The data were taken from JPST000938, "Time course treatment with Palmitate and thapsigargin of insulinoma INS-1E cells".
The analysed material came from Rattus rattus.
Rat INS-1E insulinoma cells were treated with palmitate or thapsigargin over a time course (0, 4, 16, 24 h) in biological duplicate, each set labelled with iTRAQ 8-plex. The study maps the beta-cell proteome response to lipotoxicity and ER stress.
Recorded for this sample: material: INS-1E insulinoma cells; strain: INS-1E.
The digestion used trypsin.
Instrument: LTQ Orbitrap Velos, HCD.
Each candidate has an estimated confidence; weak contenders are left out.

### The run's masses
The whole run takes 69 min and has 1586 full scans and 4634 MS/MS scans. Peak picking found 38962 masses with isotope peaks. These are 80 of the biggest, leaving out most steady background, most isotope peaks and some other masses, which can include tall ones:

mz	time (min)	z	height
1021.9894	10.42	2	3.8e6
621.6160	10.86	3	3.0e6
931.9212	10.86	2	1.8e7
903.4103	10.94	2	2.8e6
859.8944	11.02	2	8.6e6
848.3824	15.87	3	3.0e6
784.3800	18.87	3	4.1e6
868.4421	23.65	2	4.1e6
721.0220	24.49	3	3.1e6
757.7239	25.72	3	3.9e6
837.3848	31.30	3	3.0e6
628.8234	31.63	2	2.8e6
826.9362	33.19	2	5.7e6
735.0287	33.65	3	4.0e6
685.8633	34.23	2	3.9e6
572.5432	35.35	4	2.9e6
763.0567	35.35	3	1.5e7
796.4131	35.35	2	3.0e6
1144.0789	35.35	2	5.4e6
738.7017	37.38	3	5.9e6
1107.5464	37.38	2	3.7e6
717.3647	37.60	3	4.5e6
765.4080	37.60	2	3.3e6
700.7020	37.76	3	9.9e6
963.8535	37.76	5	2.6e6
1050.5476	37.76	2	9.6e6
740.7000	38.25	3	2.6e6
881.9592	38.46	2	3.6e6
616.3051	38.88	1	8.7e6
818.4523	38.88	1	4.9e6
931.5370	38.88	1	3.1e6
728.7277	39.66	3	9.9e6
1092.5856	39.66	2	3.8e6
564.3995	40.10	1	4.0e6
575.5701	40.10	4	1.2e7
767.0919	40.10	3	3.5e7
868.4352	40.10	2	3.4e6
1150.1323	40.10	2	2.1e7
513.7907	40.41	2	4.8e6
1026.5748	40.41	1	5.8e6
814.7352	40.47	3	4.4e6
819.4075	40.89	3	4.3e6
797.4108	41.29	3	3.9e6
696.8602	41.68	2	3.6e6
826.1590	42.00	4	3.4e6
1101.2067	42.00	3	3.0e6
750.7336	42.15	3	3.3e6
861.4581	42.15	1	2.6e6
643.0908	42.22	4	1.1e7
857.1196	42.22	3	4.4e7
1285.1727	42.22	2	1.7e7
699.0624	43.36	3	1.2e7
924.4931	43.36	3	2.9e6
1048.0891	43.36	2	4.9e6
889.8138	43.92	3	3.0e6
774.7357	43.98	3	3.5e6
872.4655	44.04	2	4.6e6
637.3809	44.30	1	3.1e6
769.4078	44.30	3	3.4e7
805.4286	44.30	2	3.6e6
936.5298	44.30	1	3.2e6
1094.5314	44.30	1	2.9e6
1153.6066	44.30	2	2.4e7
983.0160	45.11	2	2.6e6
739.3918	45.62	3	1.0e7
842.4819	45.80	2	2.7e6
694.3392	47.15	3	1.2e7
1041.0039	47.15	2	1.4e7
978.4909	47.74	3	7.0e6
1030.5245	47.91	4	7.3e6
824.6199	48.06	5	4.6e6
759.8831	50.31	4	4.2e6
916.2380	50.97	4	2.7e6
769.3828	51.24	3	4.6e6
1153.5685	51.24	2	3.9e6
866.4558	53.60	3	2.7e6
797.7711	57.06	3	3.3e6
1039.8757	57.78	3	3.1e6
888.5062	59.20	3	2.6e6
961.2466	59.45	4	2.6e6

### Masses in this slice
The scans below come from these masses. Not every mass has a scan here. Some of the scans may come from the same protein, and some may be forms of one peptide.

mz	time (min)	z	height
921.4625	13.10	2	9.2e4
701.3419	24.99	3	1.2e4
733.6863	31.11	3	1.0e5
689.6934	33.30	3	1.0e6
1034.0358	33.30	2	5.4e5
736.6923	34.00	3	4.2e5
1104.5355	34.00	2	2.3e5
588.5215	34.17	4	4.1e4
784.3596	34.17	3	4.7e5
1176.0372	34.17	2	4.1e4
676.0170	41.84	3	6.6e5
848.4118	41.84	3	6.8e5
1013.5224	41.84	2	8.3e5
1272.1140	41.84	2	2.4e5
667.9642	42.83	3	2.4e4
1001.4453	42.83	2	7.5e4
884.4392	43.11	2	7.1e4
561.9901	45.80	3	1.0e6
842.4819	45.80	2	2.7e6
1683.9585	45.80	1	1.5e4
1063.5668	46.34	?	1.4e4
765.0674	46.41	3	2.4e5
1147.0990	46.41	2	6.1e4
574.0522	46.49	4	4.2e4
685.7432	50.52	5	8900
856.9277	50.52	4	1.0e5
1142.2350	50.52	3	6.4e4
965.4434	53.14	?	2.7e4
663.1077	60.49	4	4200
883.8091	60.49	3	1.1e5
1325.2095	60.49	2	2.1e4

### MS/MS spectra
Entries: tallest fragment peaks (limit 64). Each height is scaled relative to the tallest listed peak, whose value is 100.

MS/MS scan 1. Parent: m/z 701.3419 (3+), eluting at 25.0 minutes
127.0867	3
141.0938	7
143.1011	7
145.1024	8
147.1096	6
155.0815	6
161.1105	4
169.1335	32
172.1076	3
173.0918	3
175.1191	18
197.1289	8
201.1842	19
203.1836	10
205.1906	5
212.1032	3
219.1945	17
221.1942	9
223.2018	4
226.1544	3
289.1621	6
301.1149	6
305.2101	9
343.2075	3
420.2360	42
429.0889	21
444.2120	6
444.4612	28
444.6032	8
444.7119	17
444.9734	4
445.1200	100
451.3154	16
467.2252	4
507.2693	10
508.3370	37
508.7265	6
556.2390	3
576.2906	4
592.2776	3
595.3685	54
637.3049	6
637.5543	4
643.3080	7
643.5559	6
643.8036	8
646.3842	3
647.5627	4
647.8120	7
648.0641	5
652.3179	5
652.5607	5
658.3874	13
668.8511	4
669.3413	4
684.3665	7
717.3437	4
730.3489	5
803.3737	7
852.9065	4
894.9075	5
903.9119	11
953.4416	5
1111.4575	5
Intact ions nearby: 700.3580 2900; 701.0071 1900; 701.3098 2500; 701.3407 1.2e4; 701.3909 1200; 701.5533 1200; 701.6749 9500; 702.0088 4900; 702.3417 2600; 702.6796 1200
Peaks accounted for: none made
Shortlist: unassigned

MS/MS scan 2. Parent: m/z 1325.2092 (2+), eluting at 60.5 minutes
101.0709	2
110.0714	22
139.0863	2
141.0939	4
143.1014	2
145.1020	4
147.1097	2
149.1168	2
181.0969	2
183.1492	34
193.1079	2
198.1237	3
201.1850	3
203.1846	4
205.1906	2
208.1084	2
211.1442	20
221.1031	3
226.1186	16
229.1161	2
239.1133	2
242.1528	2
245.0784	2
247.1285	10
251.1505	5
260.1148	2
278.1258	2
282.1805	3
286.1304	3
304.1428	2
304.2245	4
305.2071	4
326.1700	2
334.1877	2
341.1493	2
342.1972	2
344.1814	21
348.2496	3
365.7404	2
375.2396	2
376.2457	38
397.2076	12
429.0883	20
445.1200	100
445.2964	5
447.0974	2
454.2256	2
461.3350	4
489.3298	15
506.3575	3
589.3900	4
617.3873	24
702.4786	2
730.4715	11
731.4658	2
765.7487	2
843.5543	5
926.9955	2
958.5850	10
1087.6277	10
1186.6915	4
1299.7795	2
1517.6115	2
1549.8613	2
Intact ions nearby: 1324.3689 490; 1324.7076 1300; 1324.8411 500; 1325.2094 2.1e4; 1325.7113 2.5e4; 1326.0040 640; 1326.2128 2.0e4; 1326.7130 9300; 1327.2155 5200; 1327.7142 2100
Peaks accounted for: 247.1285 [y2 +LD], 344.1814 [y3 +P], 376.2457 [b1 +[iTRAQ8plex]-A], 489.3298 [b2 +L], 617.3873 [b3 +Q], 730.4715 [b4 +L], 843.5543 [b5 +L], 958.5850 [b6 +D], 1087.6277 [b7 +E], 1186.6915 [b8 +V], 1299.7795 [b9 +L], 229.1161 [y2-18], 326.1700 [y3-18], 454.2256 [y4-18], 348.2496 [a1], 461.3350 [a2], 589.3900 [a3], 702.4786 [a4], 282.1805 [int PIA], 341.1493 [int DPQ], 342.1972 [int LLD], 397.2076 [int PIAD], 101.0709 [imm(Q)], 110.0714 [imm(H)], 305.2071 [tag ion], 731.4658 [b4 M+1]
Shortlist:
* [iTRAQ8plex]-ALQLLDEVLHTM[Oxidation]PIADPQPLD (very strong, 99%)

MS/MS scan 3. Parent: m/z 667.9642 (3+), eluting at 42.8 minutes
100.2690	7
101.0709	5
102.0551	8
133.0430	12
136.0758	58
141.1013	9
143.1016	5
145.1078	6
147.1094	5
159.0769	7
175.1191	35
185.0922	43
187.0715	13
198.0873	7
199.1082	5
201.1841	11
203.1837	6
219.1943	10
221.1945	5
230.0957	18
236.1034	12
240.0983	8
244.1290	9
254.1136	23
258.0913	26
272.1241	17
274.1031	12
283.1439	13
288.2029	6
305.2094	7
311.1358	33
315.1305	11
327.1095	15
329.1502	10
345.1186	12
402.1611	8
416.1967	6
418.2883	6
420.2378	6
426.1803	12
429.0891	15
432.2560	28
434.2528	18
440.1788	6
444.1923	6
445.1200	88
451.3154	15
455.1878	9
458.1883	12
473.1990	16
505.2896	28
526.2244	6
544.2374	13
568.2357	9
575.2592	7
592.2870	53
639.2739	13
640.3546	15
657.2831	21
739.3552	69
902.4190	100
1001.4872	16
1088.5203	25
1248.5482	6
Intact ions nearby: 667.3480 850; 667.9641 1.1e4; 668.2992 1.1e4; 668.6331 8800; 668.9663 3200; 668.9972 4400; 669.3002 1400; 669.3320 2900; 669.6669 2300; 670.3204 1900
Peaks accounted for: 175.1191 [y1 +R], 288.2029 [y2 +I], 432.2560 [y4 +GS], 592.2870 [y5 +C[Carbamidomethyl]], 739.3552 [y6 +F], 902.4190 [y7 +Y], 1001.4872 [y8 +V], 1088.5203 [y9 +S], 1248.5482 [y10 +C[Carbamidomethyl]], 185.0922 [b2 +[Acetyl]-AA], 272.1241 [b3 +S], 458.1883 [b5 +GE], 657.2831 [b7 +QA], 575.2592 [y5-17], 254.1136 [b3-18], 311.1358 [b4-18], 440.1788 [b5-18], 568.2357 [b6-18], 639.2739 [b7-18], 244.1290 [a3], 159.0769 [int AS], 187.0715 [int GE], 230.0957 [int PC[Carbamidomethyl]-28], 258.0913 [int PC[Carbamidomethyl]], 274.1031 [int SGE], 315.1305 [int GEQ], 327.1095 [int PC[Carbamidomethyl]S-18], 329.1502 [int EQA], 345.1186 [int PC[Carbamidomethyl]S], 402.1611 [int SGEQ], 444.1923 [int PC[Carbamidomethyl]SV], 101.0709 [imm(Q)], 102.0551 [imm(E)], 133.0430 [imm(C(cam))], 136.0758 [imm(Y)]
Shortlist:
* [Acetyl]-AASGEQAPC[Carbamidomethyl]SVYFC[Carbamidomethyl]GSIR (very strong, 99%)

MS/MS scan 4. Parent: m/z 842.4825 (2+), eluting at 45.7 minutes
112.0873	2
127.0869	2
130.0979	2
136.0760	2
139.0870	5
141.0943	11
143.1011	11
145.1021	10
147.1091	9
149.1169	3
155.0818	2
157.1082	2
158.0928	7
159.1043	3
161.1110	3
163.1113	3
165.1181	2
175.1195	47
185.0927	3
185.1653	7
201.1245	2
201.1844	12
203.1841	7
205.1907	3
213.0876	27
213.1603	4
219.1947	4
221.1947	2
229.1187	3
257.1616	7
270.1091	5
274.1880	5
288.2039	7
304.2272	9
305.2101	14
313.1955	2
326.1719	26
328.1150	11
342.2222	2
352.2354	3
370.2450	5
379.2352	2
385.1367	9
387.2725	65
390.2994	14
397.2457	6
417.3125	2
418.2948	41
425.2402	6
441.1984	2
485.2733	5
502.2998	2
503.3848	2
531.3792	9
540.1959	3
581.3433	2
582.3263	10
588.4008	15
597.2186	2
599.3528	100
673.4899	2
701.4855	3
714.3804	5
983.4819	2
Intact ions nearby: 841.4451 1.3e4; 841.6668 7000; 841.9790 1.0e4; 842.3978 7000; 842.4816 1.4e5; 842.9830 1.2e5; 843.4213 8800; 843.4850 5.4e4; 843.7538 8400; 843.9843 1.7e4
Peaks accounted for: 175.1195 [y1 +R], 274.1880 [y2 +V], 387.2725 [y3 +L], 502.2998 [y4 +D], 599.3528 [y5 +P], 714.3804 [y6 +D], 983.4819 [y9 +GPD], 418.2948 [b1 +[iTRAQ8plex]-I], 531.3792 [b2 +L], 588.4008 [b3 +G], 701.4855 [b4 +I], 157.1082 [y1-18], 158.0928 [y1-17], 257.1616 [y2-17], 370.2450 [y3-17], 485.2733 [y4-17], 581.3433 [y5-18], 582.3263 [y5-17], 390.2994 [a1], 503.3848 [a2], 673.4899 [a4], 127.0869 [int GP-28], 155.0818 [int GP], 185.0927 [int PD-28], 185.1653 [int LV-28], 201.1245 [int DL-28], 213.0876 [int PD], 213.1603 [int LV], 229.1187 [int DL], 270.1091 [int GPD], 326.1719 [int PDL], 328.1150 [int PDD], 385.1367 [int GPDD], 425.2402 [int PDLV], 441.1984 [int DPDL], 540.1959 [int PDDPD], 112.0873 [imm(R-17)], 305.2101 [tag ion]
Shortlist:
* [iTRAQ8plex]-ILGIGPDDPDLVR (very strong, 99%)

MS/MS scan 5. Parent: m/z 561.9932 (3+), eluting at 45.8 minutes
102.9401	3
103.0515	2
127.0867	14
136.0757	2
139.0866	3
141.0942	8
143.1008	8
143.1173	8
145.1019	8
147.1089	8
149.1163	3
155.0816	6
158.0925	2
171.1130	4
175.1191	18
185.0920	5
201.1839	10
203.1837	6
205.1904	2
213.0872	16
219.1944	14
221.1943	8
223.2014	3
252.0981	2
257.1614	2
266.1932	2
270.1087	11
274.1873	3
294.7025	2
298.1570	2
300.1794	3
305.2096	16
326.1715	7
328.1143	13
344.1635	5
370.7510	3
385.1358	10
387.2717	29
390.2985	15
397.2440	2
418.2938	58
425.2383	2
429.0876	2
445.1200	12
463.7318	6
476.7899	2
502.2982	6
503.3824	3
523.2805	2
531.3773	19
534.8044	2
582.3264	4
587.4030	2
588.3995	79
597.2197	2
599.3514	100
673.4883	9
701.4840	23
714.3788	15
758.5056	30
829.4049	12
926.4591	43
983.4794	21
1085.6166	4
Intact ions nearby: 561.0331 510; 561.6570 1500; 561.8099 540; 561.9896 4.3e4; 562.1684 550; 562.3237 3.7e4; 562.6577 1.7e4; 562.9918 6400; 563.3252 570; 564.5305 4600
Same neutral mass as scan 4, at another charge and at about the same time. Recurring here: scan 4's b4, y1, y2, y3, y4, y5, y6 and y9.
Peaks accounted for: 175.1191 [y1 +R], 274.1873 [y2 +V], 387.2717 [y3 +L], 502.2982 [y4 +D], 599.3514 [y5 +P], 300.1794 [y5^2], 714.3788 [y6 +D], 829.4049 [y7 +D], 926.4591 [y8 +P], 463.7318 [y8^2], 983.4794 [y9 +G], 418.2938 [b1 +[iTRAQ8plex]-I], 531.3773 [b2 +L], 588.3995 [b3 +G], 701.4840 [b4 +I], 758.5056 [b5 +G], 1085.6166 [b8 +PDD], 158.0925 [y1-17], 257.1614 [y2-17], 582.3264 [y5-17], 390.2985 [a1], 503.3824 [a2], 673.4883 [a4], 127.0867 [int GP-28], 143.1173 [int LG-28], 155.0816 [int GP], 171.1130 [int LG], 185.0920 [int PD-28], 213.0872 [int PD], 270.1087 [int GPD], 326.1715 [int PDL], 328.1143 [int PDD], 385.1358 [int GPDD], 425.2383 [int PDLV], 305.2096 [tag ion]
Shortlist:
* [iTRAQ8plex]-ILGIGPDDPDLVR (very strong, 99%)

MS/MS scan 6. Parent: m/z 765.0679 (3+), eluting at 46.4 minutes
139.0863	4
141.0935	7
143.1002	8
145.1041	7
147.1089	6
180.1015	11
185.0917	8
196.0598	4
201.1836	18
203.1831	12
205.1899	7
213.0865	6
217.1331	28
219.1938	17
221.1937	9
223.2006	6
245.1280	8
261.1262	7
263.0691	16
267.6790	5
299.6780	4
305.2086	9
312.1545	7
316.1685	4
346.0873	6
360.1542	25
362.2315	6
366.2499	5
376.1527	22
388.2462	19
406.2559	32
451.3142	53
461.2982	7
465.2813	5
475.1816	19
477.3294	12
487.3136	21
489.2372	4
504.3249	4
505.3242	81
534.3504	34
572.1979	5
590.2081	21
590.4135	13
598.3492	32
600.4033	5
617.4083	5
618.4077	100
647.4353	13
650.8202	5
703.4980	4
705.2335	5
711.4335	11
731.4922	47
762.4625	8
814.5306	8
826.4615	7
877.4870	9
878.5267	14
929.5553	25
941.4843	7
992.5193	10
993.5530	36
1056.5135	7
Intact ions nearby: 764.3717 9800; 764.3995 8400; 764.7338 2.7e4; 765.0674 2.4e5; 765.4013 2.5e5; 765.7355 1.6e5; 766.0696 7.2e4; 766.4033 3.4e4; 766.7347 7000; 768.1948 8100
Peaks accounted for: 451.3142 [y1 +K[iTRAQ8plex]], 598.3492 [y2 +M[Oxidation]], 299.6780 [y2^2], 711.4335 [y3 +L], 826.4615 [y4 +D], 941.4843 [y5 +D], 1056.5135 [y6 +D], 650.8202 [y8^2 +PF], 406.2559 [b1 +[iTRAQ8plex]-T], 505.3242 [b2 +V], 618.4077 [b3 +I], 731.4922 [b4 +L], 878.5267 [b5 +M[Oxidation]], 993.5530 [b6 +D], 534.3504 [y2-64], 267.6790 [y2-64^2], 647.4353 [y3-64], 762.4625 [y4-64], 877.4870 [y5-64], 992.5193 [y6-64], 487.3136 [b2-18], 600.4033 [b3-18], 814.5306 [b5-64], 929.5553 [b6-64], 477.3294 [a2], 590.4135 [a3], 703.4980 [a4], 185.0917 [int DP-28], 213.0865 [int DP], 217.1331 [int PF-28], 245.1280 [int PF], 261.1262 [int LM[Oxidation]], 263.0691 [int M[Oxidation]D], 346.0873 [int DDD], 360.1542 [int DPF], 376.1527 [int LM[Oxidation]D], 475.1816 [int DPFD], 489.2372 [int ILM[Oxidation]D], 590.2081 [int PFDDD], 305.2086 [tag ion]
Shortlist:
* [iTRAQ8plex]-TVILM[Oxidation]DPFDDDLM[Oxidation]K[iTRAQ8plex] (very strong, 99%)

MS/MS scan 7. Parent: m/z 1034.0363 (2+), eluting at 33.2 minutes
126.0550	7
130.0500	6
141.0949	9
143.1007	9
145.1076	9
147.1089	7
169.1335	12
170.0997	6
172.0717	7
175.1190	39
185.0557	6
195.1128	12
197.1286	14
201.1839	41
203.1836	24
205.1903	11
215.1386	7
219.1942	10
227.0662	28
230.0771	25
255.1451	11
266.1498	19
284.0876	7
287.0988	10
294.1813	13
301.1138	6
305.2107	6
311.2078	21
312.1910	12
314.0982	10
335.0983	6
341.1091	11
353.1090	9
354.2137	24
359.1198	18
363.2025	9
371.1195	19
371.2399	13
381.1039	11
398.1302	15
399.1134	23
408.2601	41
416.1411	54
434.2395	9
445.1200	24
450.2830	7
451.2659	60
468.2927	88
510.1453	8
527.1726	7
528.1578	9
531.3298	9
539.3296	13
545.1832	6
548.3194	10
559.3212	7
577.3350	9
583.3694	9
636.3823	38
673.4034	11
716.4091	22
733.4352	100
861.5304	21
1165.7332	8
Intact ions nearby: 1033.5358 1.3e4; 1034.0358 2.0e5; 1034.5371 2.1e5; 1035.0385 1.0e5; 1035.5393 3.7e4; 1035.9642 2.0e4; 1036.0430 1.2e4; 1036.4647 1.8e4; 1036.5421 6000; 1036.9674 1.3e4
Peaks accounted for: 175.1190 [y1 +R], 371.2399 [y3 +PV], 468.2927 [y4 +P], 539.3296 [y5 +A], 636.3823 [y6 +P], 733.4352 [y7 +P], 1165.7332 [y8 +K[iTRAQ8plex]], 583.3694 [y8^2], 130.0500 [b1 +[Acetyl]-S], 359.1198 [b3 +DN], 416.1411 [b4 +G], 545.1832 [b5 +E], 354.2137 [y3-17], 450.2830 [y4-18], 451.2659 [y4-17], 716.4091 [y7-17], 227.0662 [b2-18], 341.1091 [b3-18], 398.1302 [b4-18], 399.1134 [b4-17], 527.1726 [b5-18], 528.1578 [b5-17], 169.1335 [int PV-28], 172.0717 [int NG], 195.1128 [int PP], 197.1286 [int PV], 230.0771 [int DN], 266.1498 [int PPA], 287.0988 [int DNG], 294.1813 [int PPV], 301.1138 [int NGE], 363.2025 [int PPAP], 559.3212 [int PPAPPV], 305.2107 [tag ion]
Shortlist:
* [Acetyl]-SDNGELEDK[iTRAQ8plex]PPAPPVR (very strong, 99%)

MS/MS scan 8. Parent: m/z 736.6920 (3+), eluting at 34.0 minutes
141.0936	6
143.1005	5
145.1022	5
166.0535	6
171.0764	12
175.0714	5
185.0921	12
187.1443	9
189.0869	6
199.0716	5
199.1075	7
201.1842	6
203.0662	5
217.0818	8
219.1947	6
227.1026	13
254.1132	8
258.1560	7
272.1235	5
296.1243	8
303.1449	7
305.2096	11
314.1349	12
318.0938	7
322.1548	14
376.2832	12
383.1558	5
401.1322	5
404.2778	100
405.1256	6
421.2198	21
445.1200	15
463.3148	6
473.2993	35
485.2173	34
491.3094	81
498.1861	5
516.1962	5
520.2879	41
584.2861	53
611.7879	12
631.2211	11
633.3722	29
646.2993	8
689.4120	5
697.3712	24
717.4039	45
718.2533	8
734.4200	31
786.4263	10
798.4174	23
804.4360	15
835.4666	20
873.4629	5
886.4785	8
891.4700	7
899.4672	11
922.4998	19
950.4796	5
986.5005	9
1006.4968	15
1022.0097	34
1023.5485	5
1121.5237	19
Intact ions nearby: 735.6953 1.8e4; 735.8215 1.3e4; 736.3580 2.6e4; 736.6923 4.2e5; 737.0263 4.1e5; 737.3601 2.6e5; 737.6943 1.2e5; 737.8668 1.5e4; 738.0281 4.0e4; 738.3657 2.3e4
Peaks accounted for: 166.0535 [y1 +M[Oxidation]], 322.1548 [y2 +R], 485.2173 [y3 +Y], 584.2861 [y4 +V], 697.3712 [y5 +I], 798.4174 [y6 +T], 899.4672 [y7 +T], 986.5005 [y8 +S], 404.2778 [b1 +[iTRAQ8plex]-V], 491.3094 [b2 +S], 717.4039 [b4 +PE], 804.4360 [b5 +S], 891.4700 [b6 +S], 1006.4968 [b7 +D], 1121.5237 [b8 +D], 1022.0097 [b16^2], 258.1560 [y2-64], 421.2198 [y3-64], 520.2879 [y4-64], 633.3722 [y5-64], 734.4200 [y6-64], 835.4666 [y7-64], 922.4998 [y8-64], 1023.5485 [y9-64], 473.2993 [b2-18], 786.4263 [b5-18], 873.4629 [b6-18], 376.2832 [a1], 463.3148 [a2], 689.4120 [a4], 171.0764 [int TS-18], 175.0714 [int SS], 185.0921 [int SP], 189.0869 [int TS], 199.0716 [int ES-18], 199.1075 [int PE-28], 203.0662 [int SD], 217.0818 [int ES], 227.1026 [int PE], 296.1243 [int SPE-18], 314.1349 [int SPE], 318.0938 [int SDD], 405.1256 [int SSDD], 516.1962 [int PESSD], 631.2211 [int PESSDD], 305.2096 [tag ion]
Shortlist:
* [iTRAQ8plex]-VSPESSDDTSTTIVYRM[Oxidation] (very strong, 99%)

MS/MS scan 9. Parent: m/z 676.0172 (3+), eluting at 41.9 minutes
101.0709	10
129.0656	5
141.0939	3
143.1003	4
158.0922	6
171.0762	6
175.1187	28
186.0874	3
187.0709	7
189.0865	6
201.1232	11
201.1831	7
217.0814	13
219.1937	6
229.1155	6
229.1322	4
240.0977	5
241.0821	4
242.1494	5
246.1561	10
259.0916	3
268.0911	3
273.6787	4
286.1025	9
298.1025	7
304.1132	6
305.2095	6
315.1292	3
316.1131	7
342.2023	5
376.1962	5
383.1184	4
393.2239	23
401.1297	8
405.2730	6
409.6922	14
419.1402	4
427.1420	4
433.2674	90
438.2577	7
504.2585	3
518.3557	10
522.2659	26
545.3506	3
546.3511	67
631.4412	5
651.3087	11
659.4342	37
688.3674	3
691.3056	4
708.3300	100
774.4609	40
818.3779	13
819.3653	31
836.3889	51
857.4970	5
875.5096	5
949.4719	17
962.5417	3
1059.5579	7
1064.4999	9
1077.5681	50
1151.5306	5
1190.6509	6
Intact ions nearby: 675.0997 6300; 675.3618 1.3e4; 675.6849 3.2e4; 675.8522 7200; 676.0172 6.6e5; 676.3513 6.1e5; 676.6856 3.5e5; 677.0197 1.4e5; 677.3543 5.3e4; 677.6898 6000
Peaks accounted for: 175.1187 [y1 +R], 246.1561 [y2 +A], 393.2239 [y3 +F], 522.2659 [y4 +E], 651.3087 [y5 +E], 708.3300 [y6 +G], 836.3889 [y7 +Q], 949.4719 [y8 +I], 1064.4999 [y9 +D], 1151.5306 [y10 +S], 433.2674 [b1 +[iTRAQ8plex]-Q], 546.3511 [b2 +L], 659.4342 [b3 +L], 774.4609 [b4 +D], 875.5096 [b5 +T], 962.5417 [b6 +S], 1077.5681 [b7 +D], 1190.6509 [b8 +I], 158.0922 [y1-17], 229.1322 [y2-17], 376.1962 [y3-17], 504.2585 [y4-18], 691.3056 [y6-17], 818.3779 [y7-18], 819.3653 [y7-17], 409.6922 [y7-18^2], 857.4970 [b5-18], 1059.5579 [b7-18], 405.2730 [a1], 518.3557 [a2], 631.4412 [a3], 171.0762 [int TS-18], 186.0874 [int QG], 187.0709 [int GE], 189.0865 [int TS], 201.1232 [int LD-28], 217.0814 [int DT], 229.1155 [int LD], 241.0821 [int EE-18], 242.1494 [int IQ], 259.0916 [int EE], 286.1025 [int DTS-18], 298.1025 [int GEE-18], 304.1132 [int DTS], 315.1292 [int QGE], 316.1131 [int GEE], 342.2023 [int LLD], 419.1402 [int DTSD], 101.0709 [imm(Q)], 305.2095 [tag ion]
Shortlist:
* [iTRAQ8plex]-QLLDTSDIQGEEFAR (very strong, 99%)

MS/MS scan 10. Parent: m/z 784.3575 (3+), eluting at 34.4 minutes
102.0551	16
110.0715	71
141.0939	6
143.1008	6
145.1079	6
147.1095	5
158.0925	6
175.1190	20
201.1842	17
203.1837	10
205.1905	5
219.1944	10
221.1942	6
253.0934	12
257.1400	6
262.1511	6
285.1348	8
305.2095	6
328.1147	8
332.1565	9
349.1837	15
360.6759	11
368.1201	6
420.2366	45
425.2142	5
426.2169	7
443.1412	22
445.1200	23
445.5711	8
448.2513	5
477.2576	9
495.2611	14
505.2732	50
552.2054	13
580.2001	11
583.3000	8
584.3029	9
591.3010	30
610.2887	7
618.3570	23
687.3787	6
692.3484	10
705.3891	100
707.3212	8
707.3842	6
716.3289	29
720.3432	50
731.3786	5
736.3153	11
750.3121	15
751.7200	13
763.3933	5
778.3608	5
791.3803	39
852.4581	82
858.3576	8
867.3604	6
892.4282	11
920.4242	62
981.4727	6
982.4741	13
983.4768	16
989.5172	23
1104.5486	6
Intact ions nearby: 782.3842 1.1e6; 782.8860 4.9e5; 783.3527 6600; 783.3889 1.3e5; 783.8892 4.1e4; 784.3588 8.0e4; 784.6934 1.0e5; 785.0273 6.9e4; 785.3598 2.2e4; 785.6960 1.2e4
Peaks accounted for: 175.1190 [y1 +R], 262.1511 [y2 +S], 349.1837 [y3 +S], 448.2513 [y4 +V], 505.2732 [y5 +G], 618.3570 [y6 +I], 705.3891 [y7 +S], 852.4581 [y8 +F], 989.5172 [y9 +H], 495.2611 [y9^2], 1104.5486 [y10 +D], 610.2887 [y11^2 +D], 716.3289 [y13^2 +PD], 420.2366 [b1 +[iTRAQ8plex]-D], 477.2576 [b2 +G], 591.3010 [b3 +N], 720.3432 [b4 +E], 791.3803 [b5 +A], 920.4242 [b6 +E], 750.3121 [b11^2], 867.3604 [b13^2 +FS], 158.0925 [y1-17], 332.1565 [y3-17], 687.3787 [y7-18], 707.3212 [y13-18^2], 858.3576 [b13-18^2], 692.3484 [a4], 763.3933 [a5], 892.4282 [a6], 778.3608 [p-18^3], 253.0934 [int DH], 257.1400 [int HF-28], 285.1348 [int HF], 328.1147 [int PDD], 368.1201 [int DDH], 443.1412 [int PDDD], 580.2001 [int PDDDH], 102.0551 [imm(E)], 110.0715 [imm(H)], 305.2095 [tag ion]
Shortlist:
* [iTRAQ8plex]-DGNEAEPDDDHFSIGVSSR (very strong, 99%)

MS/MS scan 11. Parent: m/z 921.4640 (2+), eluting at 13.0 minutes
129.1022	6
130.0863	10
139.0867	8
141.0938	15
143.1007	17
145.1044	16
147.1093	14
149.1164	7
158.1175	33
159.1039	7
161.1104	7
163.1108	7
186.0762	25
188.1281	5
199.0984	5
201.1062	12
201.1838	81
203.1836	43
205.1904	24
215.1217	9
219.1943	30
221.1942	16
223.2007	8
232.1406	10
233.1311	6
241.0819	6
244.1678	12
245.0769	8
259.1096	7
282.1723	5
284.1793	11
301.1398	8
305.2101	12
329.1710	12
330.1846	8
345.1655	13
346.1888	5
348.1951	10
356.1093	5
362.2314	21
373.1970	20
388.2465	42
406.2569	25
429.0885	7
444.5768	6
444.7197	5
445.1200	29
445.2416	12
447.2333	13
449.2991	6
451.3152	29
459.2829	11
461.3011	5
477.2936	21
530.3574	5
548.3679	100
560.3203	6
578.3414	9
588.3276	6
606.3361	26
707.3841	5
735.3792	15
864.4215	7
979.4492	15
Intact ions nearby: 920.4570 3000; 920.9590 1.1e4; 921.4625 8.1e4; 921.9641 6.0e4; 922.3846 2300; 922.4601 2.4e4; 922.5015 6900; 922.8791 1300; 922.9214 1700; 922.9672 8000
Peaks accounted for: 451.3152 [y1 +K[iTRAQ8plex]], 548.3679 [y2 +P], 406.2569 [b1 +[iTRAQ8plex]-T], 477.2936 [b2 +A], 606.3361 [b3 +E], 735.3792 [b4 +E], 864.4215 [b5 +E], 979.4492 [b6 +D], 530.3574 [y2-18], 459.2829 [b2-18], 588.3276 [b3-18], 449.2991 [a2], 578.3414 [a3], 707.3841 [a4], 305.2101 [tag ion]
Shortlist:
* [iTRAQ8plex]-TAEEEDEADPK[iTRAQ8plex] (very strong, 99%)

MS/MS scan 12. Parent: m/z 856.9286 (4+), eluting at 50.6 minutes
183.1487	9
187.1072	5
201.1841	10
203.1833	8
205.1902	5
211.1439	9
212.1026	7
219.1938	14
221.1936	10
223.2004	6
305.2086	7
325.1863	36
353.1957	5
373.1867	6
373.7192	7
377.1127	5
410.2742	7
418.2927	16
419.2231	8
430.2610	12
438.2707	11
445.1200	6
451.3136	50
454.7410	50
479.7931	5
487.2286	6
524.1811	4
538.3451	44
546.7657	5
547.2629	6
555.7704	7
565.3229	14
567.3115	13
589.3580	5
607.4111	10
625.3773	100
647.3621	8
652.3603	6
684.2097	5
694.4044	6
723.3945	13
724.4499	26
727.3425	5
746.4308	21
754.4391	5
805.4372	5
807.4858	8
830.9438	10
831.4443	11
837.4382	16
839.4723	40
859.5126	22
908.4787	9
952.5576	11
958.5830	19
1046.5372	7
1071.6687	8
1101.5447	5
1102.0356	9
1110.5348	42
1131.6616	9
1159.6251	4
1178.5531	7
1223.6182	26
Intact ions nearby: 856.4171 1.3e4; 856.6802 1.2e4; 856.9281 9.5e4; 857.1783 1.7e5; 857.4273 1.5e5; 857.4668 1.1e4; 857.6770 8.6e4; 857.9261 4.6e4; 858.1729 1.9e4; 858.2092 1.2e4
Peaks accounted for: 451.3136 [y1 +K[iTRAQ8plex]], 538.3451 [y2 +S], 625.3773 [y3 +S], 724.4499 [y4 +V], 839.4723 [y5 +D], 952.5576 [y6 +L], 1101.5447 [y16^2], 418.2927 [b1 +[iTRAQ8plex]-L], 565.3229 [b2 +M[Oxidation]], 652.3603 [b3 +S], 723.3945 [b4 +A], 837.4382 [b5 +N], 908.4787 [b6 +A], 1110.5348 [b8 +SD], 1223.6182 [b9 +L], 1046.5372 [b8-64], 1159.6251 [b9-64], 183.1487 [int LP-28], 187.1072 [int VS], 211.1439 [int LP], 325.1863 [int PLN], 377.1127 [int M[Oxidation]ND], 438.2707 [int LPLN], 524.1811 [int FM[Oxidation]ND], 567.3115 [int PLNIE], 727.3425 [int PLNIEC[Carbamidomethyl]], 305.2086 [tag ion], 1102.0356 [y16^2 M+1]
Shortlist:
* [iTRAQ8plex]-LM[Oxidation]SANASDLPLNIEC[Carbamidomethyl]FM[Oxidation]NDLDVSSK[iTRAQ8plex] (very strong, 99%)

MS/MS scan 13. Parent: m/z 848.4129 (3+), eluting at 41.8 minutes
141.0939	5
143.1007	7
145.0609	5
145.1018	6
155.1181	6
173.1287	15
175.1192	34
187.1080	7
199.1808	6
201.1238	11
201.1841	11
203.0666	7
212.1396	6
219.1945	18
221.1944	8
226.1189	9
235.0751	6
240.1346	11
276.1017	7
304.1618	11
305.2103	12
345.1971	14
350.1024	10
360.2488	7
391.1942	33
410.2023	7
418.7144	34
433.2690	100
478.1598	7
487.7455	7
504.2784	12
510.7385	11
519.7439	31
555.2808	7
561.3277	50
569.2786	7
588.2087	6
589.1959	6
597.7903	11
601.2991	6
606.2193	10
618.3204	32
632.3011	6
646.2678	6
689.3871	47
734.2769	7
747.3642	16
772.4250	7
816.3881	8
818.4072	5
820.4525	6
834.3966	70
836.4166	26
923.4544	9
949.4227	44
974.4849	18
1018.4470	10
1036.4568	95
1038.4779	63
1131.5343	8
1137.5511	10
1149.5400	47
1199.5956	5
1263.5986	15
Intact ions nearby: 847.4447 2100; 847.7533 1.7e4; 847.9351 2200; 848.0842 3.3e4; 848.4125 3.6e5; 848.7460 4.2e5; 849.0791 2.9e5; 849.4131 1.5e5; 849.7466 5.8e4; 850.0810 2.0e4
Peaks accounted for: 175.1192 [y1 +R], 304.1618 [y2 +E], 391.1942 [y3 +S], 504.2784 [y4 +L], 618.3204 [y5 +N], 747.3642 [y6 +E], 834.3966 [y7 +S], 949.4227 [y8 +D], 1036.4568 [y9 +S], 1149.5400 [y10 +L], 433.2690 [b1 +[iTRAQ8plex]-Q], 561.3277 [b2 +Q], 689.3871 [b3 +Q], 836.4166 [b4 +M[Oxidation]], 923.4544 [b5 +S], 1038.4779 [b6 +D], 1137.5511 [b7 +V], 601.2991 [y5-17], 816.3881 [y7-18], 1018.4470 [y9-18], 1131.5343 [y10-18], 772.4250 [b4-64], 818.4072 [b4-18], 974.4849 [b6-64], 1263.5986 [b9-18], 145.0609 [int GS], 173.1287 [int SI-28], 201.1238 [int SI], 203.0666 [int SD], 235.0751 [int M[Oxidation]S], 276.1017 [int QM[Oxidation]], 350.1024 [int M[Oxidation]SD], 478.1598 [int QM[Oxidation]SD], 305.2103 [tag ion]
Shortlist:
* [iTRAQ8plex]-QQQM[Oxidation]SDVGSILSDSENLSER (very strong, 99%)

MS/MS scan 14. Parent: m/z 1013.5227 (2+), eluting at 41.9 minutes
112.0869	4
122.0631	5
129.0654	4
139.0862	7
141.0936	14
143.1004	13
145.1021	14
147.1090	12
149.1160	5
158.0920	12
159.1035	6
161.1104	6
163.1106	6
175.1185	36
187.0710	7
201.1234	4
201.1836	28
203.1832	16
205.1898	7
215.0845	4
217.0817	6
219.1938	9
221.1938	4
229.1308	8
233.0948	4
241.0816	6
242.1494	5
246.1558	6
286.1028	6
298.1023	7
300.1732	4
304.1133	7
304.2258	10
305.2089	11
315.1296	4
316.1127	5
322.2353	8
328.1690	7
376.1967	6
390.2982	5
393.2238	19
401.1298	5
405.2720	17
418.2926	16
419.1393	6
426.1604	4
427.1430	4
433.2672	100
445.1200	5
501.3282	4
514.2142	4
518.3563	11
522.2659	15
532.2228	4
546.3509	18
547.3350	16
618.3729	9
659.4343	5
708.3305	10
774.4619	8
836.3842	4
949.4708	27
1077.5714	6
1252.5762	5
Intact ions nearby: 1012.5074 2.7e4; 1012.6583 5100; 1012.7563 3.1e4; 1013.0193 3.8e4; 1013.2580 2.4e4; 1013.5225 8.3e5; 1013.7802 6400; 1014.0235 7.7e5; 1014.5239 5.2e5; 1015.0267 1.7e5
Same neutral mass as scan 9, in a different charge state and at about the same time. The peaks in common include scan 9's b7, y1, y2, y3, y4, y6, y7 and y8.
Peaks accounted for: 175.1185 [y1 +R], 246.1558 [y2 +A], 393.2238 [y3 +F], 522.2659 [y4 +E], 708.3305 [y6 +GE], 836.3842 [y7 +Q], 949.4708 [y8 +I], 1252.5762 [y11 +TSD], 433.2672 [b1 +[iTRAQ8plex]-Q], 546.3509 [b2 +L], 659.4343 [b3 +L], 774.4619 [b4 +D], 1077.5714 [b7 +TSD], 158.0920 [y1-17], 229.1308 [y2-17], 376.1967 [y3-17], 405.2720 [a1], 518.3563 [a2], 187.0710 [int GE], 217.0817 [int DT], 242.1494 [int IQ], 286.1028 [int DTS-18], 298.1023 [int GEE-18], 304.1133 [int DTS], 315.1296 [int QGE], 316.1127 [int GEE], 419.1393 [int DTSD], 112.0869 [imm(R-17)], 305.2089 [tag ion]
Shortlist:
* [iTRAQ8plex]-QLLDTSDIQGEEFAR (very strong, 99%)

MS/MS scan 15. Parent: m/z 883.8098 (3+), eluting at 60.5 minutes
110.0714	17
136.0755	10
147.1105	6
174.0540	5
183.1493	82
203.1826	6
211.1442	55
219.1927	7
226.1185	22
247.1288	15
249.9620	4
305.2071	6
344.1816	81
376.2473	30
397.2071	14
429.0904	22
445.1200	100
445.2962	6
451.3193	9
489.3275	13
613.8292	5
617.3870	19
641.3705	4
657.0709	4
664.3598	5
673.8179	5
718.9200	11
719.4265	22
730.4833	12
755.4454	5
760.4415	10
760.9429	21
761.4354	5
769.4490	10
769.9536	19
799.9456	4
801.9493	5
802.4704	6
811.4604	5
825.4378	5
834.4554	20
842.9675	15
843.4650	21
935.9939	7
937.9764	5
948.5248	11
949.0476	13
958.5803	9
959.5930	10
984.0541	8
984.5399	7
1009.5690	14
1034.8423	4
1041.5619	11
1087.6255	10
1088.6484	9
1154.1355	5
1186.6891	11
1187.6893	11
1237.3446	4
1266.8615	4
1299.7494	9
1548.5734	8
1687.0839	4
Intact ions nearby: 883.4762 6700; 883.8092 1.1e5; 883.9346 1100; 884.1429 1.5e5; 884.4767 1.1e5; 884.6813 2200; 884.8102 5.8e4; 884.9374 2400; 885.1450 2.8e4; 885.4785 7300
Same neutral mass as scan 2, at another charge and at about the same time. Shared peaks include scan 2's b2, b3, b4, b6, b7, b8, y2 and y3.
Peaks accounted for: 247.1288 [y2 +LD], 344.1816 [y3 +P], 376.2473 [b1 +[iTRAQ8plex]-A], 489.3275 [b2 +L], 617.3870 [b3 +Q], 730.4833 [b4 +L], 958.5803 [b6 +LD], 1087.6255 [b7 +E], 1186.6891 [b8 +V], 1299.7494 [b9 +L], 718.9200 [b10^2 +H], 769.4490 [b11^2 +T], 842.9675 [b12^2 +M[Oxidation]], 760.4415 [b11-18^2], 760.9429 [b11-17^2], 834.4554 [b12-17^2], 397.2071 [int PIAD], 110.0714 [imm(H)], 305.2071 [tag ion], 761.4354 [b11-17^2 M+1], 843.4650 [b12^2 M+1], 959.5930 [b6 M+1], 1187.6893 [b8 M+1]
Shortlist:
* [iTRAQ8plex]-ALQLLDEVLHTM[Oxidation]PIADPQPLD (very strong, 99%)

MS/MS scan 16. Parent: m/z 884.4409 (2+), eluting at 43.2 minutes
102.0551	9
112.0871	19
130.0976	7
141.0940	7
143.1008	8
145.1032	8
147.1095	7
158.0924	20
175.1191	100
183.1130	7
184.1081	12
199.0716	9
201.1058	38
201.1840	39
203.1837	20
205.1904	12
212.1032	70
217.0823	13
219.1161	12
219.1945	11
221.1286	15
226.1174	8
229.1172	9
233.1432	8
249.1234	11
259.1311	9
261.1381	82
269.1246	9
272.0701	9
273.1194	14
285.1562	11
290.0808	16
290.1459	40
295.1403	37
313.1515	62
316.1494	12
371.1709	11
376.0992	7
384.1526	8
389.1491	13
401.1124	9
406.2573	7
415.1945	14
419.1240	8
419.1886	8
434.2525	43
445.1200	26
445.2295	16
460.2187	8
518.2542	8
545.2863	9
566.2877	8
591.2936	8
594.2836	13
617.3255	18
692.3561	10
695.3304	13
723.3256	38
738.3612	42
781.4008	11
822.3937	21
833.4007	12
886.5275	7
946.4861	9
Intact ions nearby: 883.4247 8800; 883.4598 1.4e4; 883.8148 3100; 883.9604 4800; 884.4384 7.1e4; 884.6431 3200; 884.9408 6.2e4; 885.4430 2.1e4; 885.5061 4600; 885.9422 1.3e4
Peaks accounted for: 175.1191 [y1 +R], 290.1459 [y2 +D], 419.1886 [y3 +E], 518.2542 [y4 +V], 617.3255 [y5 +V], 833.4007 [y7 +SE], 946.4861 [y8 +L], 434.2525 [b1 +[iTRAQ8plex]-E], 594.2836 [b2 +C[Carbamidomethyl]], 723.3256 [b3 +E], 822.3937 [b4 +V], 158.0924 [y1-17], 273.1194 [y2-17], 406.2573 [a1], 566.2877 [a2], 695.3304 [a3], 316.1494 [int SEV], 389.1491 [int C[Carbamidomethyl]EV], 102.0551 [imm(E)], 112.0871 [imm(R-17)]
Shortlist:
* [iTRAQ8plex]-EC[Carbamidomethyl]EVLSEVVEDR (very strong, 99%)

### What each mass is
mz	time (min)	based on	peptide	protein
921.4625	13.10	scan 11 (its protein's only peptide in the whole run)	[iTRAQ8plex]-TAEEEDEADPK[iTRAQ8plex]	Ptms (rests on one peptide)
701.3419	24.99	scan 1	unknown	-
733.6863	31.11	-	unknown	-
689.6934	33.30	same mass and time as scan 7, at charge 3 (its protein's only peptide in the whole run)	[Acetyl]-SDNGELEDK[iTRAQ8plex]PPAPPVR	Pak2 (rests on one peptide)
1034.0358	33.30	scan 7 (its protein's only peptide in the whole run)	[Acetyl]-SDNGELEDK[iTRAQ8plex]PPAPPVR	Pak2 (rests on one peptide)
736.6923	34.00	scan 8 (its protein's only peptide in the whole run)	[iTRAQ8plex]-VSPESSDDTSTTIVYRM[Oxidation]	Gls (rests on one peptide)
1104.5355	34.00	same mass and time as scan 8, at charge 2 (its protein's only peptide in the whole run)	[iTRAQ8plex]-VSPESSDDTSTTIVYRM[Oxidation]	Gls (rests on one peptide)
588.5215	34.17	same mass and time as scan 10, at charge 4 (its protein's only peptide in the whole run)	[iTRAQ8plex]-DGNEAEPDDDHFSIGVSSR	Tarbp2 (rests on one peptide)
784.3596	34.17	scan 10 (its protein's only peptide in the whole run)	[iTRAQ8plex]-DGNEAEPDDDHFSIGVSSR	Tarbp2 (rests on one peptide)
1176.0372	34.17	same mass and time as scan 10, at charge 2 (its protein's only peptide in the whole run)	[iTRAQ8plex]-DGNEAEPDDDHFSIGVSSR	Tarbp2 (rests on one peptide)
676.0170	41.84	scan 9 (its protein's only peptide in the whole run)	[iTRAQ8plex]-QLLDTSDIQGEEFAR	Ripk2 (rests on one peptide)
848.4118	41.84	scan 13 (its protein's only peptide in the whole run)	[iTRAQ8plex]-QQQM[Oxidation]SDVGSILSDSENLSER	Mki67 (rests on one peptide)
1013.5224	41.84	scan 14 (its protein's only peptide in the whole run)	[iTRAQ8plex]-QLLDTSDIQGEEFAR	Ripk2 (rests on one peptide)
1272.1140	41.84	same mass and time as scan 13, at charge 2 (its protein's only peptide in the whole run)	[iTRAQ8plex]-QQQM[Oxidation]SDVGSILSDSENLSER	Mki67 (rests on one peptide)
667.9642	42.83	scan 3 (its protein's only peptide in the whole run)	[Acetyl]-AASGEQAPC[Carbamidomethyl]SVYFC[Carbamidomethyl]GSIR	Dnph1 (rests on one peptide)
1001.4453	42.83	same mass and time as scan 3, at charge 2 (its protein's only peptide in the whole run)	[Acetyl]-AASGEQAPC[Carbamidomethyl]SVYFC[Carbamidomethyl]GSIR	Dnph1 (rests on one peptide)
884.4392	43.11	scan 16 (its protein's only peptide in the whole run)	[iTRAQ8plex]-EC[Carbamidomethyl]EVLSEVVEDR	Sdsl (rests on one peptide)
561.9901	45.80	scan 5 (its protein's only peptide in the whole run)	[iTRAQ8plex]-ILGIGPDDPDLVR	Lss (rests on one peptide)
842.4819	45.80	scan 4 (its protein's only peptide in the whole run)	[iTRAQ8plex]-ILGIGPDDPDLVR	Lss (rests on one peptide)
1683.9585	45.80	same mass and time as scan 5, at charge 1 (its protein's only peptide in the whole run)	[iTRAQ8plex]-ILGIGPDDPDLVR	Lss (rests on one peptide)
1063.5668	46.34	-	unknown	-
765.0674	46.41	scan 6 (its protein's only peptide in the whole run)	[iTRAQ8plex]-TVILM[Oxidation]DPFDDDLM[Oxidation]K[iTRAQ8plex]	Acsl5 (rests on one peptide)
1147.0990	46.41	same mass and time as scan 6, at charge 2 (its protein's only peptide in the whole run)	[iTRAQ8plex]-TVILM[Oxidation]DPFDDDLM[Oxidation]K[iTRAQ8plex]	Acsl5 (rests on one peptide)
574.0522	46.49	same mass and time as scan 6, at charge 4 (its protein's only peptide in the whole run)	[iTRAQ8plex]-TVILM[Oxidation]DPFDDDLM[Oxidation]K[iTRAQ8plex]	Acsl5 (rests on one peptide)
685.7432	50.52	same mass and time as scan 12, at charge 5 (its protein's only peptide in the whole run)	[iTRAQ8plex]-LM[Oxidation]SANASDLPLNIEC[Carbamidomethyl]FM[Oxidation]NDLDVSSK[iTRAQ8plex]	Hspa4l (rests on one peptide)
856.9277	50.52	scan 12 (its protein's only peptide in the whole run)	[iTRAQ8plex]-LM[Oxidation]SANASDLPLNIEC[Carbamidomethyl]FM[Oxidation]NDLDVSSK[iTRAQ8plex]	Hspa4l (rests on one peptide)
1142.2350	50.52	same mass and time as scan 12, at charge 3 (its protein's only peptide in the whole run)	[iTRAQ8plex]-LM[Oxidation]SANASDLPLNIEC[Carbamidomethyl]FM[Oxidation]NDLDVSSK[iTRAQ8plex]	Hspa4l (rests on one peptide)
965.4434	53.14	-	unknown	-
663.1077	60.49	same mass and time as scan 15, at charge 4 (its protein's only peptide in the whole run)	[iTRAQ8plex]-ALQLLDEVLHTM[Oxidation]PIADPQPLD	Smad4 (rests on one peptide)
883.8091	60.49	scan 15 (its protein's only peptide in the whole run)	[iTRAQ8plex]-ALQLLDEVLHTM[Oxidation]PIADPQPLD	Smad4 (rests on one peptide)
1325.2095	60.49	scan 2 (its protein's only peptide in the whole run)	[iTRAQ8plex]-ALQLLDEVLHTM[Oxidation]PIADPQPLD	Smad4 (rests on one peptide)